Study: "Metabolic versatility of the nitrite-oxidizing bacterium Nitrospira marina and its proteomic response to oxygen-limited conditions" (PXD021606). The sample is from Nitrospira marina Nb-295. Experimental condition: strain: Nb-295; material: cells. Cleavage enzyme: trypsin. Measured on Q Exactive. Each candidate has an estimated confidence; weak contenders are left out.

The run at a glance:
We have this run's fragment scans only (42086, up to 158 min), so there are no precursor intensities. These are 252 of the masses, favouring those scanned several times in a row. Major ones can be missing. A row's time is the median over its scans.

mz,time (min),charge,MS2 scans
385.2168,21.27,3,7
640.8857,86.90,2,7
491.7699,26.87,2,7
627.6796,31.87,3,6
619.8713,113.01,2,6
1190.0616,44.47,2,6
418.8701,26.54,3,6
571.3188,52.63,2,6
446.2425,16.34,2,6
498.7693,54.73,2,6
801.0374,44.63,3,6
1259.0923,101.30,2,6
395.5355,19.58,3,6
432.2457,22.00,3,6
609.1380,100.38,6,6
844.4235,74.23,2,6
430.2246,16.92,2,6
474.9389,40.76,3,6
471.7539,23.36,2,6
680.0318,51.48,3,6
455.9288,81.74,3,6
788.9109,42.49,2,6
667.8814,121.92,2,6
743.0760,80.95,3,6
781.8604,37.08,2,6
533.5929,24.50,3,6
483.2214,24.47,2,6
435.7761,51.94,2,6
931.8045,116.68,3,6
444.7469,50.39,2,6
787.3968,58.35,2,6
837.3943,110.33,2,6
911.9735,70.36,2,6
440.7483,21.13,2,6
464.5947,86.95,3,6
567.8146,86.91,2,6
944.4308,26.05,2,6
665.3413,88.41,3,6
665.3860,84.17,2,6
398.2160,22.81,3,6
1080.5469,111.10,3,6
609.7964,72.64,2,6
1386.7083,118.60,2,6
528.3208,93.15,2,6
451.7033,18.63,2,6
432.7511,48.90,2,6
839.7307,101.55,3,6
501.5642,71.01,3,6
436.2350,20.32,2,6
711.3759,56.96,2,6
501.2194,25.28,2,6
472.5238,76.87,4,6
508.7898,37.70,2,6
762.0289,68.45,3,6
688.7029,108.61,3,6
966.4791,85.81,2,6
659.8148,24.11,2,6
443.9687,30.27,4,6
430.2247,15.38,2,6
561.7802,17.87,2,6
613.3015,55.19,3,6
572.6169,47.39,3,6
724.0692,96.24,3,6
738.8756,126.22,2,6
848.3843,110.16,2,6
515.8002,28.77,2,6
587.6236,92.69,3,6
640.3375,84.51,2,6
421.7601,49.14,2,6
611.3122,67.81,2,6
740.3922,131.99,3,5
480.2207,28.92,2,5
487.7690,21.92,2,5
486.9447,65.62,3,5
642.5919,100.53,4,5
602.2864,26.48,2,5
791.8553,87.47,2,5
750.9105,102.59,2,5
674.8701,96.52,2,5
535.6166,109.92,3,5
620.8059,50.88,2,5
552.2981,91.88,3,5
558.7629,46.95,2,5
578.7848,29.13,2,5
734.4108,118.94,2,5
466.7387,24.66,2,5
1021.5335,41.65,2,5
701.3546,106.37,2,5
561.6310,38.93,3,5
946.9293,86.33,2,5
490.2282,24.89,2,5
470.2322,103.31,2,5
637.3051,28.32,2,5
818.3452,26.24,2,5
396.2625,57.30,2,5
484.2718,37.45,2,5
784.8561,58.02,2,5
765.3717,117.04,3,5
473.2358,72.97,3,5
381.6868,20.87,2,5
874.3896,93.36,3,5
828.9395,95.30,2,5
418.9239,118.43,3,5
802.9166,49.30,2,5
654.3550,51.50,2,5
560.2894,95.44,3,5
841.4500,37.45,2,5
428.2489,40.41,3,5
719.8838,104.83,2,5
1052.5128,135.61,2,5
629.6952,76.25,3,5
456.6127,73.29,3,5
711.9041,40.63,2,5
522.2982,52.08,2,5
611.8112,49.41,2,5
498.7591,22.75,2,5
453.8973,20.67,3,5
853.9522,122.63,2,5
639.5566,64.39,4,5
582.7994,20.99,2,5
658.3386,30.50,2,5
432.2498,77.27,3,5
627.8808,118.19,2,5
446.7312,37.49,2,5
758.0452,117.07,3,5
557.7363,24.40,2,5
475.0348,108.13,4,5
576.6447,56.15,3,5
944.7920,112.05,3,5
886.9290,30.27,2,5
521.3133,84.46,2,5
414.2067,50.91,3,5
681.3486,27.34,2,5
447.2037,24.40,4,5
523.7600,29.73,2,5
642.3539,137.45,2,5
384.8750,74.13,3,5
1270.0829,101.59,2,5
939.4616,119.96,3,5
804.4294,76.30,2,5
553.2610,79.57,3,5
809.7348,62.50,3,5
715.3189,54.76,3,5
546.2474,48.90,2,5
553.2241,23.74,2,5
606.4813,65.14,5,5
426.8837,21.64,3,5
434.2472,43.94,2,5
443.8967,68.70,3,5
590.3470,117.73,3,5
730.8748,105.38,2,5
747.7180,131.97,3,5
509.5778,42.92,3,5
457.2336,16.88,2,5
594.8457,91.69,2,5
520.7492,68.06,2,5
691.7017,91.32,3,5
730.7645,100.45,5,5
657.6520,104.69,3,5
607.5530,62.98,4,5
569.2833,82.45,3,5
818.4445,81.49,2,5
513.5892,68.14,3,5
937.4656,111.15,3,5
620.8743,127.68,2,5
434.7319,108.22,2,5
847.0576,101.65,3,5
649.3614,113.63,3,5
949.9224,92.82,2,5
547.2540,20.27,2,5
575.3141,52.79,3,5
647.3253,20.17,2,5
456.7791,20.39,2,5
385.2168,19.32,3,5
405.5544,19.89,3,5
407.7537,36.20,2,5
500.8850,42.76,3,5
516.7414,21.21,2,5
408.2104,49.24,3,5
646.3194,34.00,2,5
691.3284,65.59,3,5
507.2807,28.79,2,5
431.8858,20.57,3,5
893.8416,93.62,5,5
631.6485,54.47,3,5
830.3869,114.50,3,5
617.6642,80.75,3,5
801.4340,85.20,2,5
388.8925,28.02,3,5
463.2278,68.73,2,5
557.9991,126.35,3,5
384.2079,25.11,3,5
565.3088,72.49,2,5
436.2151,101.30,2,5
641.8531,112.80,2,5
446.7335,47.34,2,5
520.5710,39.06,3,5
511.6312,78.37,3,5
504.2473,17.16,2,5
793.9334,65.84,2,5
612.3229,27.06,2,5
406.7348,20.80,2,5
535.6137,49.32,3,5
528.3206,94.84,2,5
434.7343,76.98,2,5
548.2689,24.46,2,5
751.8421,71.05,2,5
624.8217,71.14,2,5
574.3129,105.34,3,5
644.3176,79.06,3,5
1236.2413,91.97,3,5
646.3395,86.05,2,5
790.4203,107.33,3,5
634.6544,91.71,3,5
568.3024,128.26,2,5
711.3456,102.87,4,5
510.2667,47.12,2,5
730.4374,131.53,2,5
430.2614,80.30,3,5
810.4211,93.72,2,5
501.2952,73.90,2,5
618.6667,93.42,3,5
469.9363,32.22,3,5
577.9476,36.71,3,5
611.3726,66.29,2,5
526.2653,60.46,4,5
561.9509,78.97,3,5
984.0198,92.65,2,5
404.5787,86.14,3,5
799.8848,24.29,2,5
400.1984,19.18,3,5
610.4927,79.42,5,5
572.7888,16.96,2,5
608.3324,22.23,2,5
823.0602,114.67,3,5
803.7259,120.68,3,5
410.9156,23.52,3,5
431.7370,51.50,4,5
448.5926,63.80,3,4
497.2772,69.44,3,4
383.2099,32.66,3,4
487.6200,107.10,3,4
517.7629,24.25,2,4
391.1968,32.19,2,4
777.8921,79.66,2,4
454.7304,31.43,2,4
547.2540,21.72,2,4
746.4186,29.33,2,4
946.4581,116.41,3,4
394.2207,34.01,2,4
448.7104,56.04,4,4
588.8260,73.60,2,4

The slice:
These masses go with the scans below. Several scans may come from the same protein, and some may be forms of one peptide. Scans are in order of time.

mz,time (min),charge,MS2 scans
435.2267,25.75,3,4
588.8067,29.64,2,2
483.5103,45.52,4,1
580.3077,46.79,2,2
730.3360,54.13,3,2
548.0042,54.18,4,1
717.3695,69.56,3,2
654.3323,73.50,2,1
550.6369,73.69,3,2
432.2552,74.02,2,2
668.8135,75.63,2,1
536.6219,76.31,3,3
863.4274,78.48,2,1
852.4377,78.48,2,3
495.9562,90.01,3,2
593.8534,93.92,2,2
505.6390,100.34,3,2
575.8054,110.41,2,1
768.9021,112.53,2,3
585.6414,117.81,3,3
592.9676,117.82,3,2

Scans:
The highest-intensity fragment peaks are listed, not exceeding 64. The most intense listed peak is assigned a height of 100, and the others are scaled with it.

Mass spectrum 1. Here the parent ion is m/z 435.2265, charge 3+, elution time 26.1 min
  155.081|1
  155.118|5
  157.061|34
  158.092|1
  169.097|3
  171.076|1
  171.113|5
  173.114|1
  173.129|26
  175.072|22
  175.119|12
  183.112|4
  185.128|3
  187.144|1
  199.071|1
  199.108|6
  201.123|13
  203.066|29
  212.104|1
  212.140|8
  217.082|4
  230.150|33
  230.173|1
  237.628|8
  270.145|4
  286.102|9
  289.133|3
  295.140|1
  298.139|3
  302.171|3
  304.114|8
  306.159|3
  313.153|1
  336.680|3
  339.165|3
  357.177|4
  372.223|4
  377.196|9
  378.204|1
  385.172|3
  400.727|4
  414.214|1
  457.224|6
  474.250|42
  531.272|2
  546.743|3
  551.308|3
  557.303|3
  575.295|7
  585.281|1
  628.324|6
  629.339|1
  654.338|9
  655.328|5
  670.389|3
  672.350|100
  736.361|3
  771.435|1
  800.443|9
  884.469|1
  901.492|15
Identified fragments: nothing assigned
Leading candidate: no reliable match

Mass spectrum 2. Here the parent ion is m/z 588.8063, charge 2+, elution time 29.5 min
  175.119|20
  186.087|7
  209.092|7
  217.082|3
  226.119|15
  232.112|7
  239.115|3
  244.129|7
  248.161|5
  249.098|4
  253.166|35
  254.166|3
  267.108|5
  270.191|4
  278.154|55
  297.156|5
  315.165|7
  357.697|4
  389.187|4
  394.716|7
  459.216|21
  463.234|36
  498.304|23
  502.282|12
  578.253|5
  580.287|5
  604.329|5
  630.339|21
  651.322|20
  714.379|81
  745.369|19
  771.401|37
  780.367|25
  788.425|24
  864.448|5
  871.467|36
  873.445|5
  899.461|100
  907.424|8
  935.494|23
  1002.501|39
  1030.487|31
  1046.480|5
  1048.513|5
Identified fragments:
m/z 278.154: y2 +MK
m/z 463.234: y4 +GQ
m/z 907.424: y8
m/z 270.191: b2 +IR
m/z 498.304: b4 +VE
m/z 714.379: b6 +TD
m/z 357.697: b6++
m/z 771.401: b7 +G
m/z 899.461: b8 +Q
m/z 389.187: y3-NH3
m/z 253.166: b2-NH3
m/z 871.467: a8
m/z 186.087: int GQ
m/z 217.082: int TD
Leading candidate: IRVETDGQMK
ID confidence: very high, 99%
Other candidates: nothing close
From: Glutamate synthase subunit GltB (gltB, A0ABM8RF61, Nitrospira defluvii)

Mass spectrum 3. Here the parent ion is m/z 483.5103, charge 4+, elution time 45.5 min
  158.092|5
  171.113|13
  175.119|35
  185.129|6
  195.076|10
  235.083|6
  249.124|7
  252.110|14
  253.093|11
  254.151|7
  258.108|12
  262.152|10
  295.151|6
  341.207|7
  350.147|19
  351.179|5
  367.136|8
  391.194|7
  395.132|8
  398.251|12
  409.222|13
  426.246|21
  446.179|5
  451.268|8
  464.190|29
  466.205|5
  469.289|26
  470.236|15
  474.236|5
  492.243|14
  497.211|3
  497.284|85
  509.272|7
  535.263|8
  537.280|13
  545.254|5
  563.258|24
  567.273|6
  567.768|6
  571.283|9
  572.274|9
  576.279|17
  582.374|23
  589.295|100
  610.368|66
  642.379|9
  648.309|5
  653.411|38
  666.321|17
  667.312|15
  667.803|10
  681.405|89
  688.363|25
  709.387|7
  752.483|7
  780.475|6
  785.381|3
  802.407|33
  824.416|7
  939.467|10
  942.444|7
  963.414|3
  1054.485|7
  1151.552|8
Identified fragments:
m/z 175.119: y1 +R
m/z 391.194: y3 +TD
m/z 492.243: y4 +T
m/z 589.295: y5 +P
m/z 295.151: y5++
m/z 688.363: y6 +V
m/z 802.407: y7 +N
m/z 939.467: y8 +H
m/z 470.236: y8++
m/z 1054.485: y9 +D
m/z 1151.552: y10 +P
m/z 576.279: y10++
m/z 497.284: b5
m/z 610.368: b6 +L
m/z 681.405: b7 +A
m/z 341.207: b7++
m/z 780.475: b8 +V
m/z 158.092: y1-NH3
m/z 474.236: y4-H2O
m/z 571.283: y5-H2O
m/z 572.274: y5-NH3
m/z 785.381: y7-NH3
m/z 567.273: y10-H2O++
m/z 567.768: y10-NH3++
m/z 469.289: a5
m/z 582.374: a6
m/z 653.411: a7
m/z 752.483: a8
m/z 171.113: int AV
m/z 185.129: int LA
m/z 252.110: int HN
m/z 253.093: int DH
m/z 350.147: int PDH
m/z 351.179: int HNV
m/z 367.136: int DHN
m/z 464.190: int PDHN
m/z 466.205: int DHNV
m/z 563.258: int PDHNV
Leading candidate: RPAATLAVPDHNVPTTDR
ID confidence: very high, 98%
Other candidates: nothing close
From: 3-isopropylmalate dehydratase large subunit (leuC, A0A0K2GK01, Nitrospira moscoviensis)

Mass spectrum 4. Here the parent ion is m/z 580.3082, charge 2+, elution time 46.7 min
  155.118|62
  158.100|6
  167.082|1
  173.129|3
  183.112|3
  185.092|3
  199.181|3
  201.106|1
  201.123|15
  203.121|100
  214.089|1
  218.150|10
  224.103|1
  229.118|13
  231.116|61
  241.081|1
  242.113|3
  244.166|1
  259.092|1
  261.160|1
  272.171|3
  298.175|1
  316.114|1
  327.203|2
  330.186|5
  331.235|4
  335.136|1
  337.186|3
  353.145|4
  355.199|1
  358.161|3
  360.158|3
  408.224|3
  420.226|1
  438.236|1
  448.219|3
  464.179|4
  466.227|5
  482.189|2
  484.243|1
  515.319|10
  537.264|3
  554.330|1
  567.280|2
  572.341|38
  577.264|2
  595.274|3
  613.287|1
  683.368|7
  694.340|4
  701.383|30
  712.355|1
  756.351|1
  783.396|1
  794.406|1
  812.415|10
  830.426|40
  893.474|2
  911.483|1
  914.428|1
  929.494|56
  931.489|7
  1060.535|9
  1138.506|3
Identified fragments:
m/z 218.150: y2 +AK
m/z 331.235: y3 +I
m/z 515.319: y5 +PS
m/z 572.341: y6 +G
m/z 701.383: y7 +E
m/z 830.426: y8 +E
m/z 929.494: y9 +V
m/z 1060.535: y10 +M
m/z 231.116: b2 +VM
m/z 330.186: b3 +V
m/z 201.123: y2-NH3
m/z 554.330: y6-H2O
m/z 683.368: y7-H2O
m/z 812.415: y8-H2O
m/z 911.483: y9-H2O
m/z 203.121: a2
m/z 167.082: int PS-H2O
m/z 185.092: int PS
m/z 224.103: int GPS-H2O
m/z 229.118: int VE
m/z 241.081: int EE-H2O
m/z 242.113: int GPS
m/z 259.092: int EE
m/z 298.175: int PSI
m/z 316.114: int EEG
m/z 355.199: int GPSI
m/z 358.161: int VEE
m/z 360.158: int MVE
Leading candidate: VMVEEGPSIAK
ID confidence: very high, 99%
Other candidates: nothing close
From: L-aspartate oxidase (NSPZN2_10474, A0ABM8QGR8, Nitrospira defluvii)

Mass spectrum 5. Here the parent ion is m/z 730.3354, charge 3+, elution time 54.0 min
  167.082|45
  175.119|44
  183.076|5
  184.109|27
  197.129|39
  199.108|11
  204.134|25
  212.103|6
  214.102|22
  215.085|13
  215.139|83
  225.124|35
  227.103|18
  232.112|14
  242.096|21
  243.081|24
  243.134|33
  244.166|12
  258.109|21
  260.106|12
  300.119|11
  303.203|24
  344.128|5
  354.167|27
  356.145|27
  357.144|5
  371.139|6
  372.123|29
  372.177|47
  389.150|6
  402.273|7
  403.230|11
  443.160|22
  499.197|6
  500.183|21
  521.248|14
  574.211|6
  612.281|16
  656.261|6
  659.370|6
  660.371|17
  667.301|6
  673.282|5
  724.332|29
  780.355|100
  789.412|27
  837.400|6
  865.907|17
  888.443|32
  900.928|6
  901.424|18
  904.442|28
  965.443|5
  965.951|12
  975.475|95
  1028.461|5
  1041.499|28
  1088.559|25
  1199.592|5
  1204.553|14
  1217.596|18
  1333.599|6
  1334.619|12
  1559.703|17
Identified fragments:
m/z 175.119: y1 +R
m/z 403.230: y3 +LD
m/z 660.371: y5 +KE
m/z 789.412: y6 +E
m/z 904.442: y7 +D
m/z 1041.499: y8 +H
m/z 521.248: y8++
m/z 1204.553: y9 +Y
m/z 1333.599: y10 +E
m/z 667.301: y10++
m/z 1559.703: y12 +PE
m/z 780.355: y12++
m/z 900.928: y15++ +AGL
m/z 965.443: y16++ +E
m/z 260.106: b2 +QM
m/z 389.150: b3 +E
m/z 242.096: b2-H2O
m/z 243.081: b2-NH3
m/z 371.139: b3-H2O
m/z 372.123: b3-NH3
m/z 443.160: b4-NH3
m/z 499.197: b5-H2O
m/z 500.183: b5-NH3
m/z 612.281: b6-H2O
m/z 232.112: a2
m/z 724.332: precursor-H2O+++
m/z 258.109: int EAG
m/z 356.145: int PEE
m/z 965.951: y16++ 13C
Leading candidate: QMEAGLPEEYHDEKELDR
ID confidence: very high, 99%
Other candidates: nothing close
From: Putative Universal stress protein UspA (Modular protein) (NIDE0562, D8PAS7, Nitrospira defluvii)

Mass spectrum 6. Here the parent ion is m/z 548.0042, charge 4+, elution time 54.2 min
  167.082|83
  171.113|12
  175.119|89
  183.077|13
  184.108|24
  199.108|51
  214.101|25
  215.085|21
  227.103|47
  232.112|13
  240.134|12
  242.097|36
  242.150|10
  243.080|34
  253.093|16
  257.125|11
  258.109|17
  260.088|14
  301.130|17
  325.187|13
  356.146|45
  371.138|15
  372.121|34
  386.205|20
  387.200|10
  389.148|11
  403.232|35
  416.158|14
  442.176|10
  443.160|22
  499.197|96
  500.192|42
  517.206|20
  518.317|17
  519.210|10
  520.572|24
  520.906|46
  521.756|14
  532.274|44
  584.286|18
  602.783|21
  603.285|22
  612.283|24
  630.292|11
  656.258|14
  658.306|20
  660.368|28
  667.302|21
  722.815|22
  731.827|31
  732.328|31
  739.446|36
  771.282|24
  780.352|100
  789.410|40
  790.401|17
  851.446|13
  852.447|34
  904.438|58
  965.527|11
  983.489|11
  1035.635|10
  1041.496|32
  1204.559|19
The same neutral mass as scan 5, at another charge and at about the same time. The peaks in common include that scan's y3, y5, y6, y7, y8, y9, y10++ and y12++.
Identified fragments:
m/z 175.119: y1 +R
m/z 403.232: y3 +LD
m/z 532.274: y4 +E
m/z 660.368: y5 +K
m/z 789.410: y6 +E
m/z 904.438: y7 +D
m/z 1041.496: y8 +H
m/z 1204.559: y9 +Y
m/z 602.783: y9++
m/z 667.302: y10++ +E
m/z 731.827: y11++ +E
m/z 780.352: y12++ +P
m/z 520.572: y12+++
m/z 389.148: b3 +QME
m/z 517.206: b5 +AG
m/z 630.292: b6 +L
m/z 386.205: y3-NH3
m/z 658.306: y10-H2O++
m/z 722.815: y11-H2O++
m/z 242.097: b2-H2O
m/z 243.080: b2-NH3
m/z 371.138: b3-H2O
m/z 372.121: b3-NH3
m/z 442.176: b4-H2O
m/z 443.160: b4-NH3
m/z 499.197: b5-H2O
m/z 612.283: b6-H2O
m/z 232.112: a2
m/z 171.113: int GL
m/z 199.108: int PE-CO
m/z 227.103: int PE
m/z 242.150: int AGL
m/z 253.093: int HD
m/z 258.109: int EAG
m/z 301.130: int YH
m/z 356.146: int PEE
m/z 416.158: int YHD
m/z 519.210: int PEEY
m/z 520.906: y12+++ 13C
m/z 603.285: y9++ 13C
m/z 732.328: y11++ 13C
Leading candidate: QMEAGLPEEYHDEKELDR
ID confidence: very high, 99%
Other candidates: nothing close
From: Putative Universal stress protein UspA (Modular protein) (NIDE0562, D8PAS7, Nitrospira defluvii)

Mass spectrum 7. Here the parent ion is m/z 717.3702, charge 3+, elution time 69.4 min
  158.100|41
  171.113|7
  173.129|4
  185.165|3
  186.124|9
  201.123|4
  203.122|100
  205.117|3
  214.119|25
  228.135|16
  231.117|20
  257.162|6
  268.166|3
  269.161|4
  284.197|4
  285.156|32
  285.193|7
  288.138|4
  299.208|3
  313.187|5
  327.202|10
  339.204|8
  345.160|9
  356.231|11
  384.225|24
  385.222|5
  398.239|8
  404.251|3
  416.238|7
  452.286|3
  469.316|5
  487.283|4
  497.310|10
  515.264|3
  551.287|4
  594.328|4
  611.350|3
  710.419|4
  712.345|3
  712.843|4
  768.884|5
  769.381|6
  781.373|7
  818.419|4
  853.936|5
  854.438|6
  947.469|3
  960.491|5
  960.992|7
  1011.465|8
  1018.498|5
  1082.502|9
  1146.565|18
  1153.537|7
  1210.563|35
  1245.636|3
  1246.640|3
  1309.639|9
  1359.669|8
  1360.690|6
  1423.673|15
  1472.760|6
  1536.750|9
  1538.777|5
Identified fragments: nothing assigned
Leading candidate: no reliable match

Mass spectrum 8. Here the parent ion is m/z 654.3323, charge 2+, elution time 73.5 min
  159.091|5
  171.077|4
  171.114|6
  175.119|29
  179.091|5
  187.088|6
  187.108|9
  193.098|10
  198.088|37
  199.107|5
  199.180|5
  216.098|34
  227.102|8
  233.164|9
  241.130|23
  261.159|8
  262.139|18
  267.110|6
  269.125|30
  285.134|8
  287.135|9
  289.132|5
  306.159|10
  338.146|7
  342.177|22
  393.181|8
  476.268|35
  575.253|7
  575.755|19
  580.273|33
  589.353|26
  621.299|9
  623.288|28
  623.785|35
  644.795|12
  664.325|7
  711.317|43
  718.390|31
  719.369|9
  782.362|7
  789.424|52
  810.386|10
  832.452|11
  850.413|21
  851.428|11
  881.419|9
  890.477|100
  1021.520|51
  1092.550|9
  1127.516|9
Identified fragments:
m/z 175.119: y1 +R
m/z 306.159: y2 +M
m/z 476.268: y4 +GI
m/z 589.353: y5 +I
m/z 718.390: y6 +E
m/z 789.424: y7 +A
m/z 890.477: y8 +T
m/z 1021.520: y9 +M
m/z 1092.550: y10 +A
m/z 216.098: b3 +AGS
m/z 287.135: b4 +A
m/z 289.132: y2-NH3
m/z 198.088: b3-H2O
m/z 269.125: b4-H2O
m/z 171.114: int IG
Leading candidate: AGSAMTAEIGIMR
ID confidence: high, 90%
Other candidates: nothing close
From: Toluene transporter subunit: membrane component of ABC superfamily (yrbE, A0A0K2G968, Nitrospira moscoviensis)

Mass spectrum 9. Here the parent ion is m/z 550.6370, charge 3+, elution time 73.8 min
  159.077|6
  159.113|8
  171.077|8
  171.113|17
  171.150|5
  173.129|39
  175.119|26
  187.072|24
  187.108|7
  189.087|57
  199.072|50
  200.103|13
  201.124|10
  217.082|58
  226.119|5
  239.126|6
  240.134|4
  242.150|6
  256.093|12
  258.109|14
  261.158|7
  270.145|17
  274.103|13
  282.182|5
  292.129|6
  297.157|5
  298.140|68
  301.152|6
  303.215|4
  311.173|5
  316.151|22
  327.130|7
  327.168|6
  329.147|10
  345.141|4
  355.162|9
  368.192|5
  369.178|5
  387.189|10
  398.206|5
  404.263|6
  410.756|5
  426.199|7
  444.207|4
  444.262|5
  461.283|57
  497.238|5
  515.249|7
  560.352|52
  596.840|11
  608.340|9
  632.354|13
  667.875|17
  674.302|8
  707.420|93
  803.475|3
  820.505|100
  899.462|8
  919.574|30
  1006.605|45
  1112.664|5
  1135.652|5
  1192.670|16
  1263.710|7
Identified fragments: nothing assigned
Leading candidate: no reliable match

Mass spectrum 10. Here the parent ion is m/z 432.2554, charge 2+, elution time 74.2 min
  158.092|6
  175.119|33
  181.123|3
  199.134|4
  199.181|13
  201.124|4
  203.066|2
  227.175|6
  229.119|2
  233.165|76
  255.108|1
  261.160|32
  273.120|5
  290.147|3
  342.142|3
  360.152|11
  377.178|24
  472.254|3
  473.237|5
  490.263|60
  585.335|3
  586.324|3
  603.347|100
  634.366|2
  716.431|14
Identified fragments:
m/z 175.119: y1 +R
m/z 290.147: y2 +D
m/z 377.178: y3 +S
m/z 490.263: y4 +L
m/z 603.347: y5 +I
m/z 716.431: y6 +L
m/z 261.160: b2 +FL
m/z 158.092: y1-NH3
m/z 273.120: y2-NH3
m/z 360.152: y3-NH3
m/z 472.254: y4-H2O
m/z 473.237: y4-NH3
m/z 585.335: y5-H2O
m/z 586.324: y5-NH3
m/z 233.165: a2
m/z 199.181: int LI-CO
m/z 201.124: int LS
m/z 203.066: int SD
m/z 227.175: int LI
Leading candidate: FLILSDR
ID confidence: very high, 99%
Other candidates: nothing close
From: Glutamate synthase subunit GltB (gltB, A0ABM8RF61, Nitrospira defluvii)

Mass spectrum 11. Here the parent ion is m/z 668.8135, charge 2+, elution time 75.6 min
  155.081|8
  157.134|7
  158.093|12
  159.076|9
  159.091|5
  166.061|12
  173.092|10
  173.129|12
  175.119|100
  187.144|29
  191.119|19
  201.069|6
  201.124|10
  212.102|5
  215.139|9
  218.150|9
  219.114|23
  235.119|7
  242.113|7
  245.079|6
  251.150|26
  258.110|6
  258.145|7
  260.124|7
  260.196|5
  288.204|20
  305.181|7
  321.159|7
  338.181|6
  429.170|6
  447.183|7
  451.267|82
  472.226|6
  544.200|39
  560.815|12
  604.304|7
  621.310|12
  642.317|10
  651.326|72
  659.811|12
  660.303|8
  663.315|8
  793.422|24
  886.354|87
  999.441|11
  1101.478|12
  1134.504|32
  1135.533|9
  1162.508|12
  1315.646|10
Identified fragments:
m/z 175.119: y1 +R
m/z 338.181: y2 +Y
m/z 451.267: y3 +L
m/z 793.422: y6 +LND
m/z 219.114: b2 +FA
m/z 544.200: b5 +TSD[+21.9819]
m/z 886.354: b8 +LND
m/z 999.441: b9 +L
m/z 1162.508: b10 +Y
m/z 158.093: y1-NH3
m/z 321.159: y2-NH3
m/z 663.315: y5-NH3
m/z 1101.478: y9-NH3
m/z 191.119: a2
m/z 1134.504: a10
m/z 659.811: precursor-H2O++
m/z 660.303: precursor-NH3++
m/z 155.081: int AT-H2O
m/z 173.092: int AT
m/z 242.113: int ATS-H2O
m/z 260.124: int ATS
Leading candidate: FATSDLNDLYR, carrying a sodium ion in place of a proton (+21.982 Da) at an undetermined site
ID confidence: high, 90%
Other candidates: nothing close
From: DNA-directed RNA polymerase subunit beta' (rpoC, D8PCU5, Nitrospira defluvii)

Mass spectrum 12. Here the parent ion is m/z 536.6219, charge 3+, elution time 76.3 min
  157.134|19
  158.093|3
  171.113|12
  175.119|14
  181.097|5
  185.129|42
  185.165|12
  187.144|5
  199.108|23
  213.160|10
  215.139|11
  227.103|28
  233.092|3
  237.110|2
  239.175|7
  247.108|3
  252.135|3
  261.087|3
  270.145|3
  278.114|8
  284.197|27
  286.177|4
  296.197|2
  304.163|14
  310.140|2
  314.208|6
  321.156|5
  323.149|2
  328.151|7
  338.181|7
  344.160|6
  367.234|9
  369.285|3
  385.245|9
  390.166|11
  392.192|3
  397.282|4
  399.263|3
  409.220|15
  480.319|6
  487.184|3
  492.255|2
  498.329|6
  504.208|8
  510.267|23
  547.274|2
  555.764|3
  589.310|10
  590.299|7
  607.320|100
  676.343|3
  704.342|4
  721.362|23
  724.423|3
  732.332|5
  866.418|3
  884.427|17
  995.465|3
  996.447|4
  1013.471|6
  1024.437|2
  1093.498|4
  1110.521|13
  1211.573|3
Identified fragments:
m/z 175.119: y1 +R
m/z 338.181: y2 +Y
m/z 409.220: y3 +A
m/z 510.267: y4 +T
m/z 607.320: y5 +P
m/z 304.163: y5++
m/z 721.362: y6 +N
m/z 884.427: y7 +Y
m/z 1013.471: y8 +E
m/z 1110.521: y9 +P
m/z 555.764: y9++
m/z 1211.573: y10 +T
m/z 213.160: b2 +IV
m/z 284.197: b3 +A
m/z 397.282: b4 +I
m/z 498.329: b5 +T
m/z 724.423: b7 +PE
m/z 158.093: y1-NH3
m/z 321.156: y2-NH3
m/z 392.192: y3-NH3
m/z 492.255: y4-H2O
m/z 589.310: y5-H2O
m/z 590.299: y5-NH3
m/z 704.342: y6-NH3
m/z 866.418: y7-H2O
m/z 995.465: y8-H2O
m/z 996.447: y8-NH3
m/z 1093.498: y9-NH3
m/z 480.319: b5-H2O
m/z 185.165: a2
m/z 369.285: a4
m/z 157.134: int AI-CO
m/z 171.113: int VA
m/z 181.097: int TP-H2O
m/z 185.129: int AI
m/z 187.144: int IT-CO
m/z 199.108: int TP
m/z 215.139: int IT
m/z 227.103: int PE
m/z 252.135: int PTA-H2O
m/z 270.145: int PTA
m/z 278.114: int YN
m/z 286.177: int AIT
m/z 310.140: int TPE-H2O
m/z 328.151: int TPE
m/z 385.245: int VAIT
m/z 390.166: int PEY
m/z 504.208: int PEYN
Leading candidate: IVAITPEYNPTAYR
ID confidence: moderate, 75%
Other candidates: nothing close

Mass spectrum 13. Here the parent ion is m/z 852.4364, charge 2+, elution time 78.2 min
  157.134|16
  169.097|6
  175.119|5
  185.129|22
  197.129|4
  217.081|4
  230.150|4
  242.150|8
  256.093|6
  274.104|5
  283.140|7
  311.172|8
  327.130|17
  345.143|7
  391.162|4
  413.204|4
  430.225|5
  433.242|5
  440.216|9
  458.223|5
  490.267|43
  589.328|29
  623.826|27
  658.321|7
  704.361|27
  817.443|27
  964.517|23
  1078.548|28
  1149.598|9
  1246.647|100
Identified fragments:
m/z 433.242: y5
m/z 490.267: y6 +G
m/z 589.328: y7 +V
m/z 704.361: y8 +D
m/z 817.443: y9 +L
m/z 964.517: y10 +F
m/z 1078.548: y11 +N
m/z 1149.598: y12 +A
m/z 1246.647: y13 +P
m/z 623.826: y13++
m/z 185.129: b2 +LA
m/z 242.150: b3 +G
m/z 458.223: b5 +SE
m/z 230.150: y2-H2O
m/z 311.172: b4-H2O
m/z 440.216: b5-H2O
m/z 157.134: a2
m/z 169.097: int PA
m/z 217.081: int SE
m/z 256.093: int GSE-H2O
m/z 274.104: int GSE
m/z 283.140: int PAN
m/z 345.143: int AGSE
m/z 658.321: int PANFLD
Leading candidate: LAGSEPANFLDVGGGATK
ID confidence: very high, 99%
Other candidates: nothing close
From: Succinate--CoA ligase [ADP-forming] subunit beta (sucC, A0A0K2G945, Nitrospira moscoviensis)

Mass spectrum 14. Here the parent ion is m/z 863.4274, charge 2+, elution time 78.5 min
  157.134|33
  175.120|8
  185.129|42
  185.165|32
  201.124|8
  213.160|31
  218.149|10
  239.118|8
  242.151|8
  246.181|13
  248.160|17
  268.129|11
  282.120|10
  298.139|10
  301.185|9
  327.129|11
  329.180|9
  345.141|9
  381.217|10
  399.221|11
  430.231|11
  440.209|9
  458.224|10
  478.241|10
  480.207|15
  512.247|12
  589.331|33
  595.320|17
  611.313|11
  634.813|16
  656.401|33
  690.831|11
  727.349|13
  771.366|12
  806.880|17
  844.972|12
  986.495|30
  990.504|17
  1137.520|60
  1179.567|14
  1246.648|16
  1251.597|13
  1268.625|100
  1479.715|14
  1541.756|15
Identified fragments:
m/z 248.160: y2 +TK
m/z 589.331: y7
m/z 986.495: y10 +FLD[+21.9819]
m/z 1268.625: y13 +PAN
m/z 634.813: y13++
m/z 771.366: y16++ +GSE
m/z 806.880: y17++ +A
m/z 185.129: b2 +LA
m/z 242.151: b3 +G
m/z 329.180: b4 +S
m/z 458.224: b5 +E
m/z 1137.520: b11
m/z 301.185: y3-H2O
m/z 1251.597: y13-NH3
m/z 690.831: y14-NH3++
m/z 440.209: b5-H2O
m/z 157.134: a2
m/z 430.231: a5
m/z 298.139: int EPA
m/z 345.141: int AGSE
Leading candidate: LAGSEPANFLDVGGGATK, carrying a sodium ion in place of a proton (+21.982 Da) at an undetermined site
ID confidence: low, 40%
Other candidates: nothing close
From: Succinate--CoA ligase [ADP-forming] subunit beta (sucC, A0A0K2G945, Nitrospira moscoviensis), if the peptide is right

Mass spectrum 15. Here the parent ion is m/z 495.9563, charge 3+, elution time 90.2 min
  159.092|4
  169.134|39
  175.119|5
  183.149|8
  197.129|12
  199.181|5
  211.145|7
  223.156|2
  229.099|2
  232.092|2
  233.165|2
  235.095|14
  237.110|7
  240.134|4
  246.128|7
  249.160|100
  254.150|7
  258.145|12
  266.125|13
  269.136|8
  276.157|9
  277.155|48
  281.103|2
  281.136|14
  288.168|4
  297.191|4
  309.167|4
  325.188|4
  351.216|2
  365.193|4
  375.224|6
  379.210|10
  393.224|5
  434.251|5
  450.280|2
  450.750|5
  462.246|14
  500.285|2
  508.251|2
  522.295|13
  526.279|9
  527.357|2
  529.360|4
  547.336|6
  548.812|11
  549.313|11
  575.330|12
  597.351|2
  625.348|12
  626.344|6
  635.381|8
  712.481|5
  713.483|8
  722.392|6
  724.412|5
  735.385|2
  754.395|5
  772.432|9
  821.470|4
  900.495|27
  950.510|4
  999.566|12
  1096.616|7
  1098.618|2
Identified fragments:
m/z 276.157: y2 +EK
m/z 375.224: y3 +V
m/z 522.295: y4 +F
m/z 635.381: y5 +I
m/z 772.432: y6 +H
m/z 900.495: y8 +GA
m/z 450.750: y8++
m/z 999.566: y9 +V
m/z 500.285: y9++
m/z 1096.616: y10 +P
m/z 548.812: y10++
m/z 277.155: b2 +YL
m/z 258.145: y2-H2O
m/z 249.160: a2
m/z 169.134: int PV-CO
m/z 183.149: int LP-CO
m/z 197.129: int PV
m/z 211.145: int LP
m/z 254.150: int PVG
m/z 266.125: int GAH
m/z 325.188: int PVGA
m/z 365.193: int VGAH
m/z 379.210: int GAHI
m/z 462.246: int PVGAH
m/z 575.330: int PVGAHI
m/z 549.313: y10++ 13C
Leading candidate: YLLPVGAHIFVEK
ID confidence: very high, 99%
Other candidates: nothing close
From: DNA-directed RNA polymerase subunit beta' (rpoC, D8PCU5, Nitrospira defluvii)

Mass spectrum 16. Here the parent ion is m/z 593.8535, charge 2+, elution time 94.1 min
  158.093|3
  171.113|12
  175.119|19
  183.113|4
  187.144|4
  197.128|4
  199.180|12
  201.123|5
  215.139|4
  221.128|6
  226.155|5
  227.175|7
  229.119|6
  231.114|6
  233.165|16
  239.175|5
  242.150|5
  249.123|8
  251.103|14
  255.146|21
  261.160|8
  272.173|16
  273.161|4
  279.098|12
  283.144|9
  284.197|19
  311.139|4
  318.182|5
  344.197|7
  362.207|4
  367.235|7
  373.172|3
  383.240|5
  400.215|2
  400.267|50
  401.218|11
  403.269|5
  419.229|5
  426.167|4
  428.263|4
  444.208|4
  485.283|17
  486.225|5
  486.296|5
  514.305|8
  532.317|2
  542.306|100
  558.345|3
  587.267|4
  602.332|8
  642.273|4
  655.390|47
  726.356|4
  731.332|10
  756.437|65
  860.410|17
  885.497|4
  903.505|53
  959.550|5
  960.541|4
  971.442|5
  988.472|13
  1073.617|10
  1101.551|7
Identified fragments:
m/z 175.119: y1 +R
m/z 272.173: y2 +P
m/z 428.263: y4 +GV
m/z 485.283: y5 +G
m/z 542.306: y6 +G
m/z 655.390: y7 +I
m/z 756.437: y8 +T
m/z 903.505: y9 +F
m/z 1073.617: y11 +GI
m/z 171.113: b2 +LG
m/z 284.197: b3 +I
m/z 532.317: b5 +FT
m/z 158.093: y1-NH3
m/z 255.146: y2-NH3
m/z 885.497: y9-H2O
m/z 514.305: b5-H2O
m/z 187.144: int TI-CO
m/z 197.128: int VP
m/z 215.139: int TI
m/z 221.128: int FT-CO
m/z 231.114: int FT-H2O
m/z 233.165: int IF-CO
m/z 249.123: int FT
m/z 261.160: int IF
m/z 318.182: int GIF
m/z 344.197: int IFT-H2O
m/z 362.207: int IFT
m/z 419.229: int GIFT
Leading candidate: LGIFTIGGGVPR
ID confidence: very high, 99%
Other candidates: nothing close
From: Putative Deoxyhypusine synthase (NITMOv2_4302, A0A0K2GII3, Nitrospira moscoviensis)

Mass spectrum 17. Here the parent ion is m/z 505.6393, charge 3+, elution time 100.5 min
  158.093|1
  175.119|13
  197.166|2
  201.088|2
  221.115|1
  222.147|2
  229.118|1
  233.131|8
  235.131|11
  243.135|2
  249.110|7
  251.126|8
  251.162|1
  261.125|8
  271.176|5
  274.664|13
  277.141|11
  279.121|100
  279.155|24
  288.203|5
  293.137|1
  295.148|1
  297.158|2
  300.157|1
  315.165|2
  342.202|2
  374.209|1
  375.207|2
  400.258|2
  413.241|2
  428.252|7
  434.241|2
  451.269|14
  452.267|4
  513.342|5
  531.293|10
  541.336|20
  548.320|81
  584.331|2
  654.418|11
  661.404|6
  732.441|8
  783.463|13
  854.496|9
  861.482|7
Identified fragments:
m/z 175.119: y1 +R
m/z 288.203: y2 +I
m/z 451.269: y3 +Y
m/z 548.320: y4 +P
m/z 274.664: y4++
m/z 661.404: y5 +L
m/z 732.441: y6 +A
m/z 861.482: y7 +E
m/z 428.252: b4
m/z 541.336: b5 +L
m/z 654.418: b6 +I
m/z 783.463: b7 +E
m/z 854.496: b8 +A
m/z 158.093: y1-NH3
m/z 434.241: y3-NH3
m/z 531.293: y4-NH3
m/z 400.258: a4
m/z 513.342: a5
m/z 201.088: int AD[+14.0157]
m/z 229.118: int D[+14.0157]V
m/z 243.135: int IE
m/z 261.125: int PY
m/z 300.157: int AD[+14.0157]V
m/z 342.202: int D[+14.0157]VL
m/z 374.209: int LPY
m/z 413.241: int AD[+14.0157]VL
Leading candidate: KAD[+14.0157]VLIEALPYIR
ID confidence: low, 60%
Other candidates: K[+14.0157]ADVLIEALPYIR - very low, 20%
From: Acetylglutamate kinase (argB, A0ABM8QNJ8, Nitrospira defluvii), if the peptide is right

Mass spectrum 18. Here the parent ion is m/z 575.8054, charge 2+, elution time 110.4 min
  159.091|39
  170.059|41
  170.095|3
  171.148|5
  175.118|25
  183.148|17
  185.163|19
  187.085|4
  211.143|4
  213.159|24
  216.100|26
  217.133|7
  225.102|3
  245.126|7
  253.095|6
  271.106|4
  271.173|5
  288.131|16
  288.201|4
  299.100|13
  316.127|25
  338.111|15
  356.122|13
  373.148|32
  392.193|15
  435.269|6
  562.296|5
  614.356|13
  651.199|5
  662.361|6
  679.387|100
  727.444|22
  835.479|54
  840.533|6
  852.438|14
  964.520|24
Identified fragments:
m/z 288.201: y2 +VR[+14.0157]
m/z 435.269: y3 +F
m/z 679.387: y5 +PF
m/z 835.479: y7 +GV
m/z 964.520: y8 +E
m/z 316.127: b2 +WE
m/z 373.148: b3 +G
m/z 271.173: y2-NH3
m/z 662.361: y5-NH3
m/z 288.131: a2
m/z 217.133: int PF-CO
m/z 245.126: int PF
m/z 392.193: int PFF
m/z 159.091: Imm-W
Leading candidate: WEGVPFFVR[+14.0157]
ID confidence: moderate, 70%
Other candidates: nothing close
From: Glucose-6-phosphate 1-dehydrogenase (zwf, A0ABM8SAB6, Nitrospira defluvii), if the peptide is right

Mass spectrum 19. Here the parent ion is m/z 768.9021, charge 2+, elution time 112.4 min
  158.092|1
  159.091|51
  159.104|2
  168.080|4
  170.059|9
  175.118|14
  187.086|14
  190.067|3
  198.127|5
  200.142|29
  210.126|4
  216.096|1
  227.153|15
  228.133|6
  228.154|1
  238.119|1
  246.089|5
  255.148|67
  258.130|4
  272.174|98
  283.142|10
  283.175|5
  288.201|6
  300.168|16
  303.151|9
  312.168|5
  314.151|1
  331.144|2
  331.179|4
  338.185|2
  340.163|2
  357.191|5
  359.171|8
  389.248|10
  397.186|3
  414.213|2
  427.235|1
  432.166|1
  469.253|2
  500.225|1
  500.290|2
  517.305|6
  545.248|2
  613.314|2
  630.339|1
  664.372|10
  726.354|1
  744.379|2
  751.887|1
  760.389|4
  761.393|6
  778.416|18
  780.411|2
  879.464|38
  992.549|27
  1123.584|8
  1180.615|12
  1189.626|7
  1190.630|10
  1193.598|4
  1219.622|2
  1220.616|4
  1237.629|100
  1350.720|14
Identified fragments:
m/z 175.118: y1 +R
m/z 288.201: y2 +I
m/z 389.248: y3 +T
m/z 517.305: y4 +Q
m/z 664.372: y5 +F
m/z 778.416: y6 +N
m/z 879.464: y7 +T
m/z 992.549: y8 +L
m/z 1123.584: y9 +M
m/z 1180.615: y10 +G
m/z 1237.629: y11 +G
m/z 1350.720: y12 +L
m/z 300.168: b2 +WL
m/z 357.191: b3 +G
m/z 414.213: b4 +G
m/z 545.248: b5 +M
m/z 158.092: y1-NH3
m/z 761.393: y6-NH3
m/z 1219.622: y11-H2O
m/z 1220.616: y11-NH3
m/z 272.174: a2
m/z 760.389: precursor-NH3++
m/z 216.096: int TN
m/z 228.133: int LGG
m/z 246.089: int GGM
m/z 359.171: int LGGM
m/z 159.091: Imm-W
Leading candidate: WLGGMLTNFQTIR
ID confidence: high, 90%
Other candidates: nothing close
From: Small ribosomal subunit protein uS2 (rpsB, A0ABN7LT10, Nitrospira defluvii)

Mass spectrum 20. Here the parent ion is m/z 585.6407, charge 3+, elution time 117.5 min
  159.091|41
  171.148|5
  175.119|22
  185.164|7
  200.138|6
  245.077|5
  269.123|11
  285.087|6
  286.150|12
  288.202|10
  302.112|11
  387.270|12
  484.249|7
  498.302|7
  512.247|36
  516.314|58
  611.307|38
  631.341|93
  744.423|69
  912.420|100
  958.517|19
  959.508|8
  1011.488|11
Identified fragments:
m/z 175.119: y1 +R
m/z 288.202: y2 +I
m/z 387.270: y3 +V
m/z 516.314: y4 +E
m/z 631.341: y5 +D
m/z 744.423: y6 +L
m/z 958.517: y8 +DV
m/z 286.150: b2 +ER
m/z 512.247: b4 +PE
m/z 912.420: b7 +VWD
m/z 1011.488: b8 +V
m/z 498.302: y4-H2O
m/z 269.123: b2-NH3
m/z 484.249: a4
m/z 245.077: int DE
m/z 302.112: int WD
m/z 159.091: Imm-W
Leading candidate: ERPEVWDVLDEVIR
ID confidence: very high, 99%
Other candidates: nothing close
From: DNA-directed RNA polymerase subunit beta' (rpoC, D8PCU5, Nitrospira defluvii)

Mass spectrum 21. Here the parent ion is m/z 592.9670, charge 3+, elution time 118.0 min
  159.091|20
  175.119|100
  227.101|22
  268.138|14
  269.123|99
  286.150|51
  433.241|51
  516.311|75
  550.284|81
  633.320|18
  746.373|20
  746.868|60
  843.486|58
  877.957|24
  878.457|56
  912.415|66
Identified fragments:
m/z 175.119: y1 +R
m/z 516.311: y4 +EVI
m/z 433.241: y7++ +VLD[+21.9819]
m/z 633.320: y10++ +VWD
m/z 746.373: y12++ +PE
m/z 286.150: b2 +ER
m/z 912.415: b7
m/z 268.138: b2-H2O
m/z 269.123: b2-NH3
m/z 227.101: int PE
m/z 159.091: Imm-W
Leading candidate: ERPEVWDVLDEVIR, carrying a sodium ion in place of a proton (+21.982 Da) at an undetermined site
ID confidence: low, 40%
Other candidates: nothing close
From: DNA-directed RNA polymerase subunit beta' (rpoC, D8PCU5, Nitrospira defluvii), if the peptide is right

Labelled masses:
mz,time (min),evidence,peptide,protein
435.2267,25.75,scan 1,unassigned,-
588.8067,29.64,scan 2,IRVETDGQMK,gltB
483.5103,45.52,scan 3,RPAATLAVPDHNVPTTDR,leuC
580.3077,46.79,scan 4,VMVEEGPSIAK,L-aspartate oxidase (A0ABM8QGR8)
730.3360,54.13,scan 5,QMEAGLPEEYHDEKELDR,Putative Universal stress protein UspA (Modular protein) (D8PAS7)
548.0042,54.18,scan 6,QMEAGLPEEYHDEKELDR,Putative Universal stress protein UspA (Modular protein) (D8PAS7)
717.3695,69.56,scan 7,unassigned,-
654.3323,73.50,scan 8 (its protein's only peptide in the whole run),AGSAMTAEIGIMR,yrbE (rests on one peptide)
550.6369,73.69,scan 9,unassigned,-
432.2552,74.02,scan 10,FLILSDR,gltB
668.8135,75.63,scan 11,FATSDLNDLYR + a sodium ion in place of a proton (+21.982 Da) (site open),rpoC
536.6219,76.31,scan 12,IVAITPEYNPTAYR (uncertain),-
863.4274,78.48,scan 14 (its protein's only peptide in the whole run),LAGSEPANFLDVGGGATK + a sodium ion in place of a proton (+21.982 Da) (site open) (only a guess),"sucC, if the peptide is right (rests on one peptide)"
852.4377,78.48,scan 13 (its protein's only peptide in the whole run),LAGSEPANFLDVGGGATK,sucC (rests on one peptide)
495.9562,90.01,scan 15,YLLPVGAHIFVEK,rpoC
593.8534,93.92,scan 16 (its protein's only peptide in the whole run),LGIFTIGGGVPR,Putative Deoxyhypusine synthase (A0A0K2GII3) (rests on one peptide)
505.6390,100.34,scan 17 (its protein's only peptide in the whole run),KAD[+14.0157]VLIEALPYIR (uncertain),"argB, if the peptide is right (rests on one peptide)"
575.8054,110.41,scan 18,WEGVPFFVR[+14.0157] (uncertain),"zwf, if the peptide is right"
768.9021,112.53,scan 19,WLGGMLTNFQTIR,rpsB
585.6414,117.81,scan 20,ERPEVWDVLDEVIR,rpoC
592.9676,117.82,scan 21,"ERPEVWDVLDEVIR and a sodium ion in place of a proton (+21.982 Da), position not fixed by the fragments (only a guess)","rpoC, if the peptide is right"

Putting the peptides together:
- Scans 2 and 10: 2 peptides of Glutamate synthase subunit GltB (gltB, A0ABM8RF61, Nitrospira defluvii). These scans cover residues 625-631 and 1091-1100 of its 1506 residues.
- Scans 11, 15 and 20: 3 peptides of DNA-directed RNA polymerase subunit beta' (rpoC, D8PCU5, Nitrospira defluvii). These scans cover residues 261-271, 405-418 and 1090-1102 of its 1396 residues. Scan 21 may belong here too.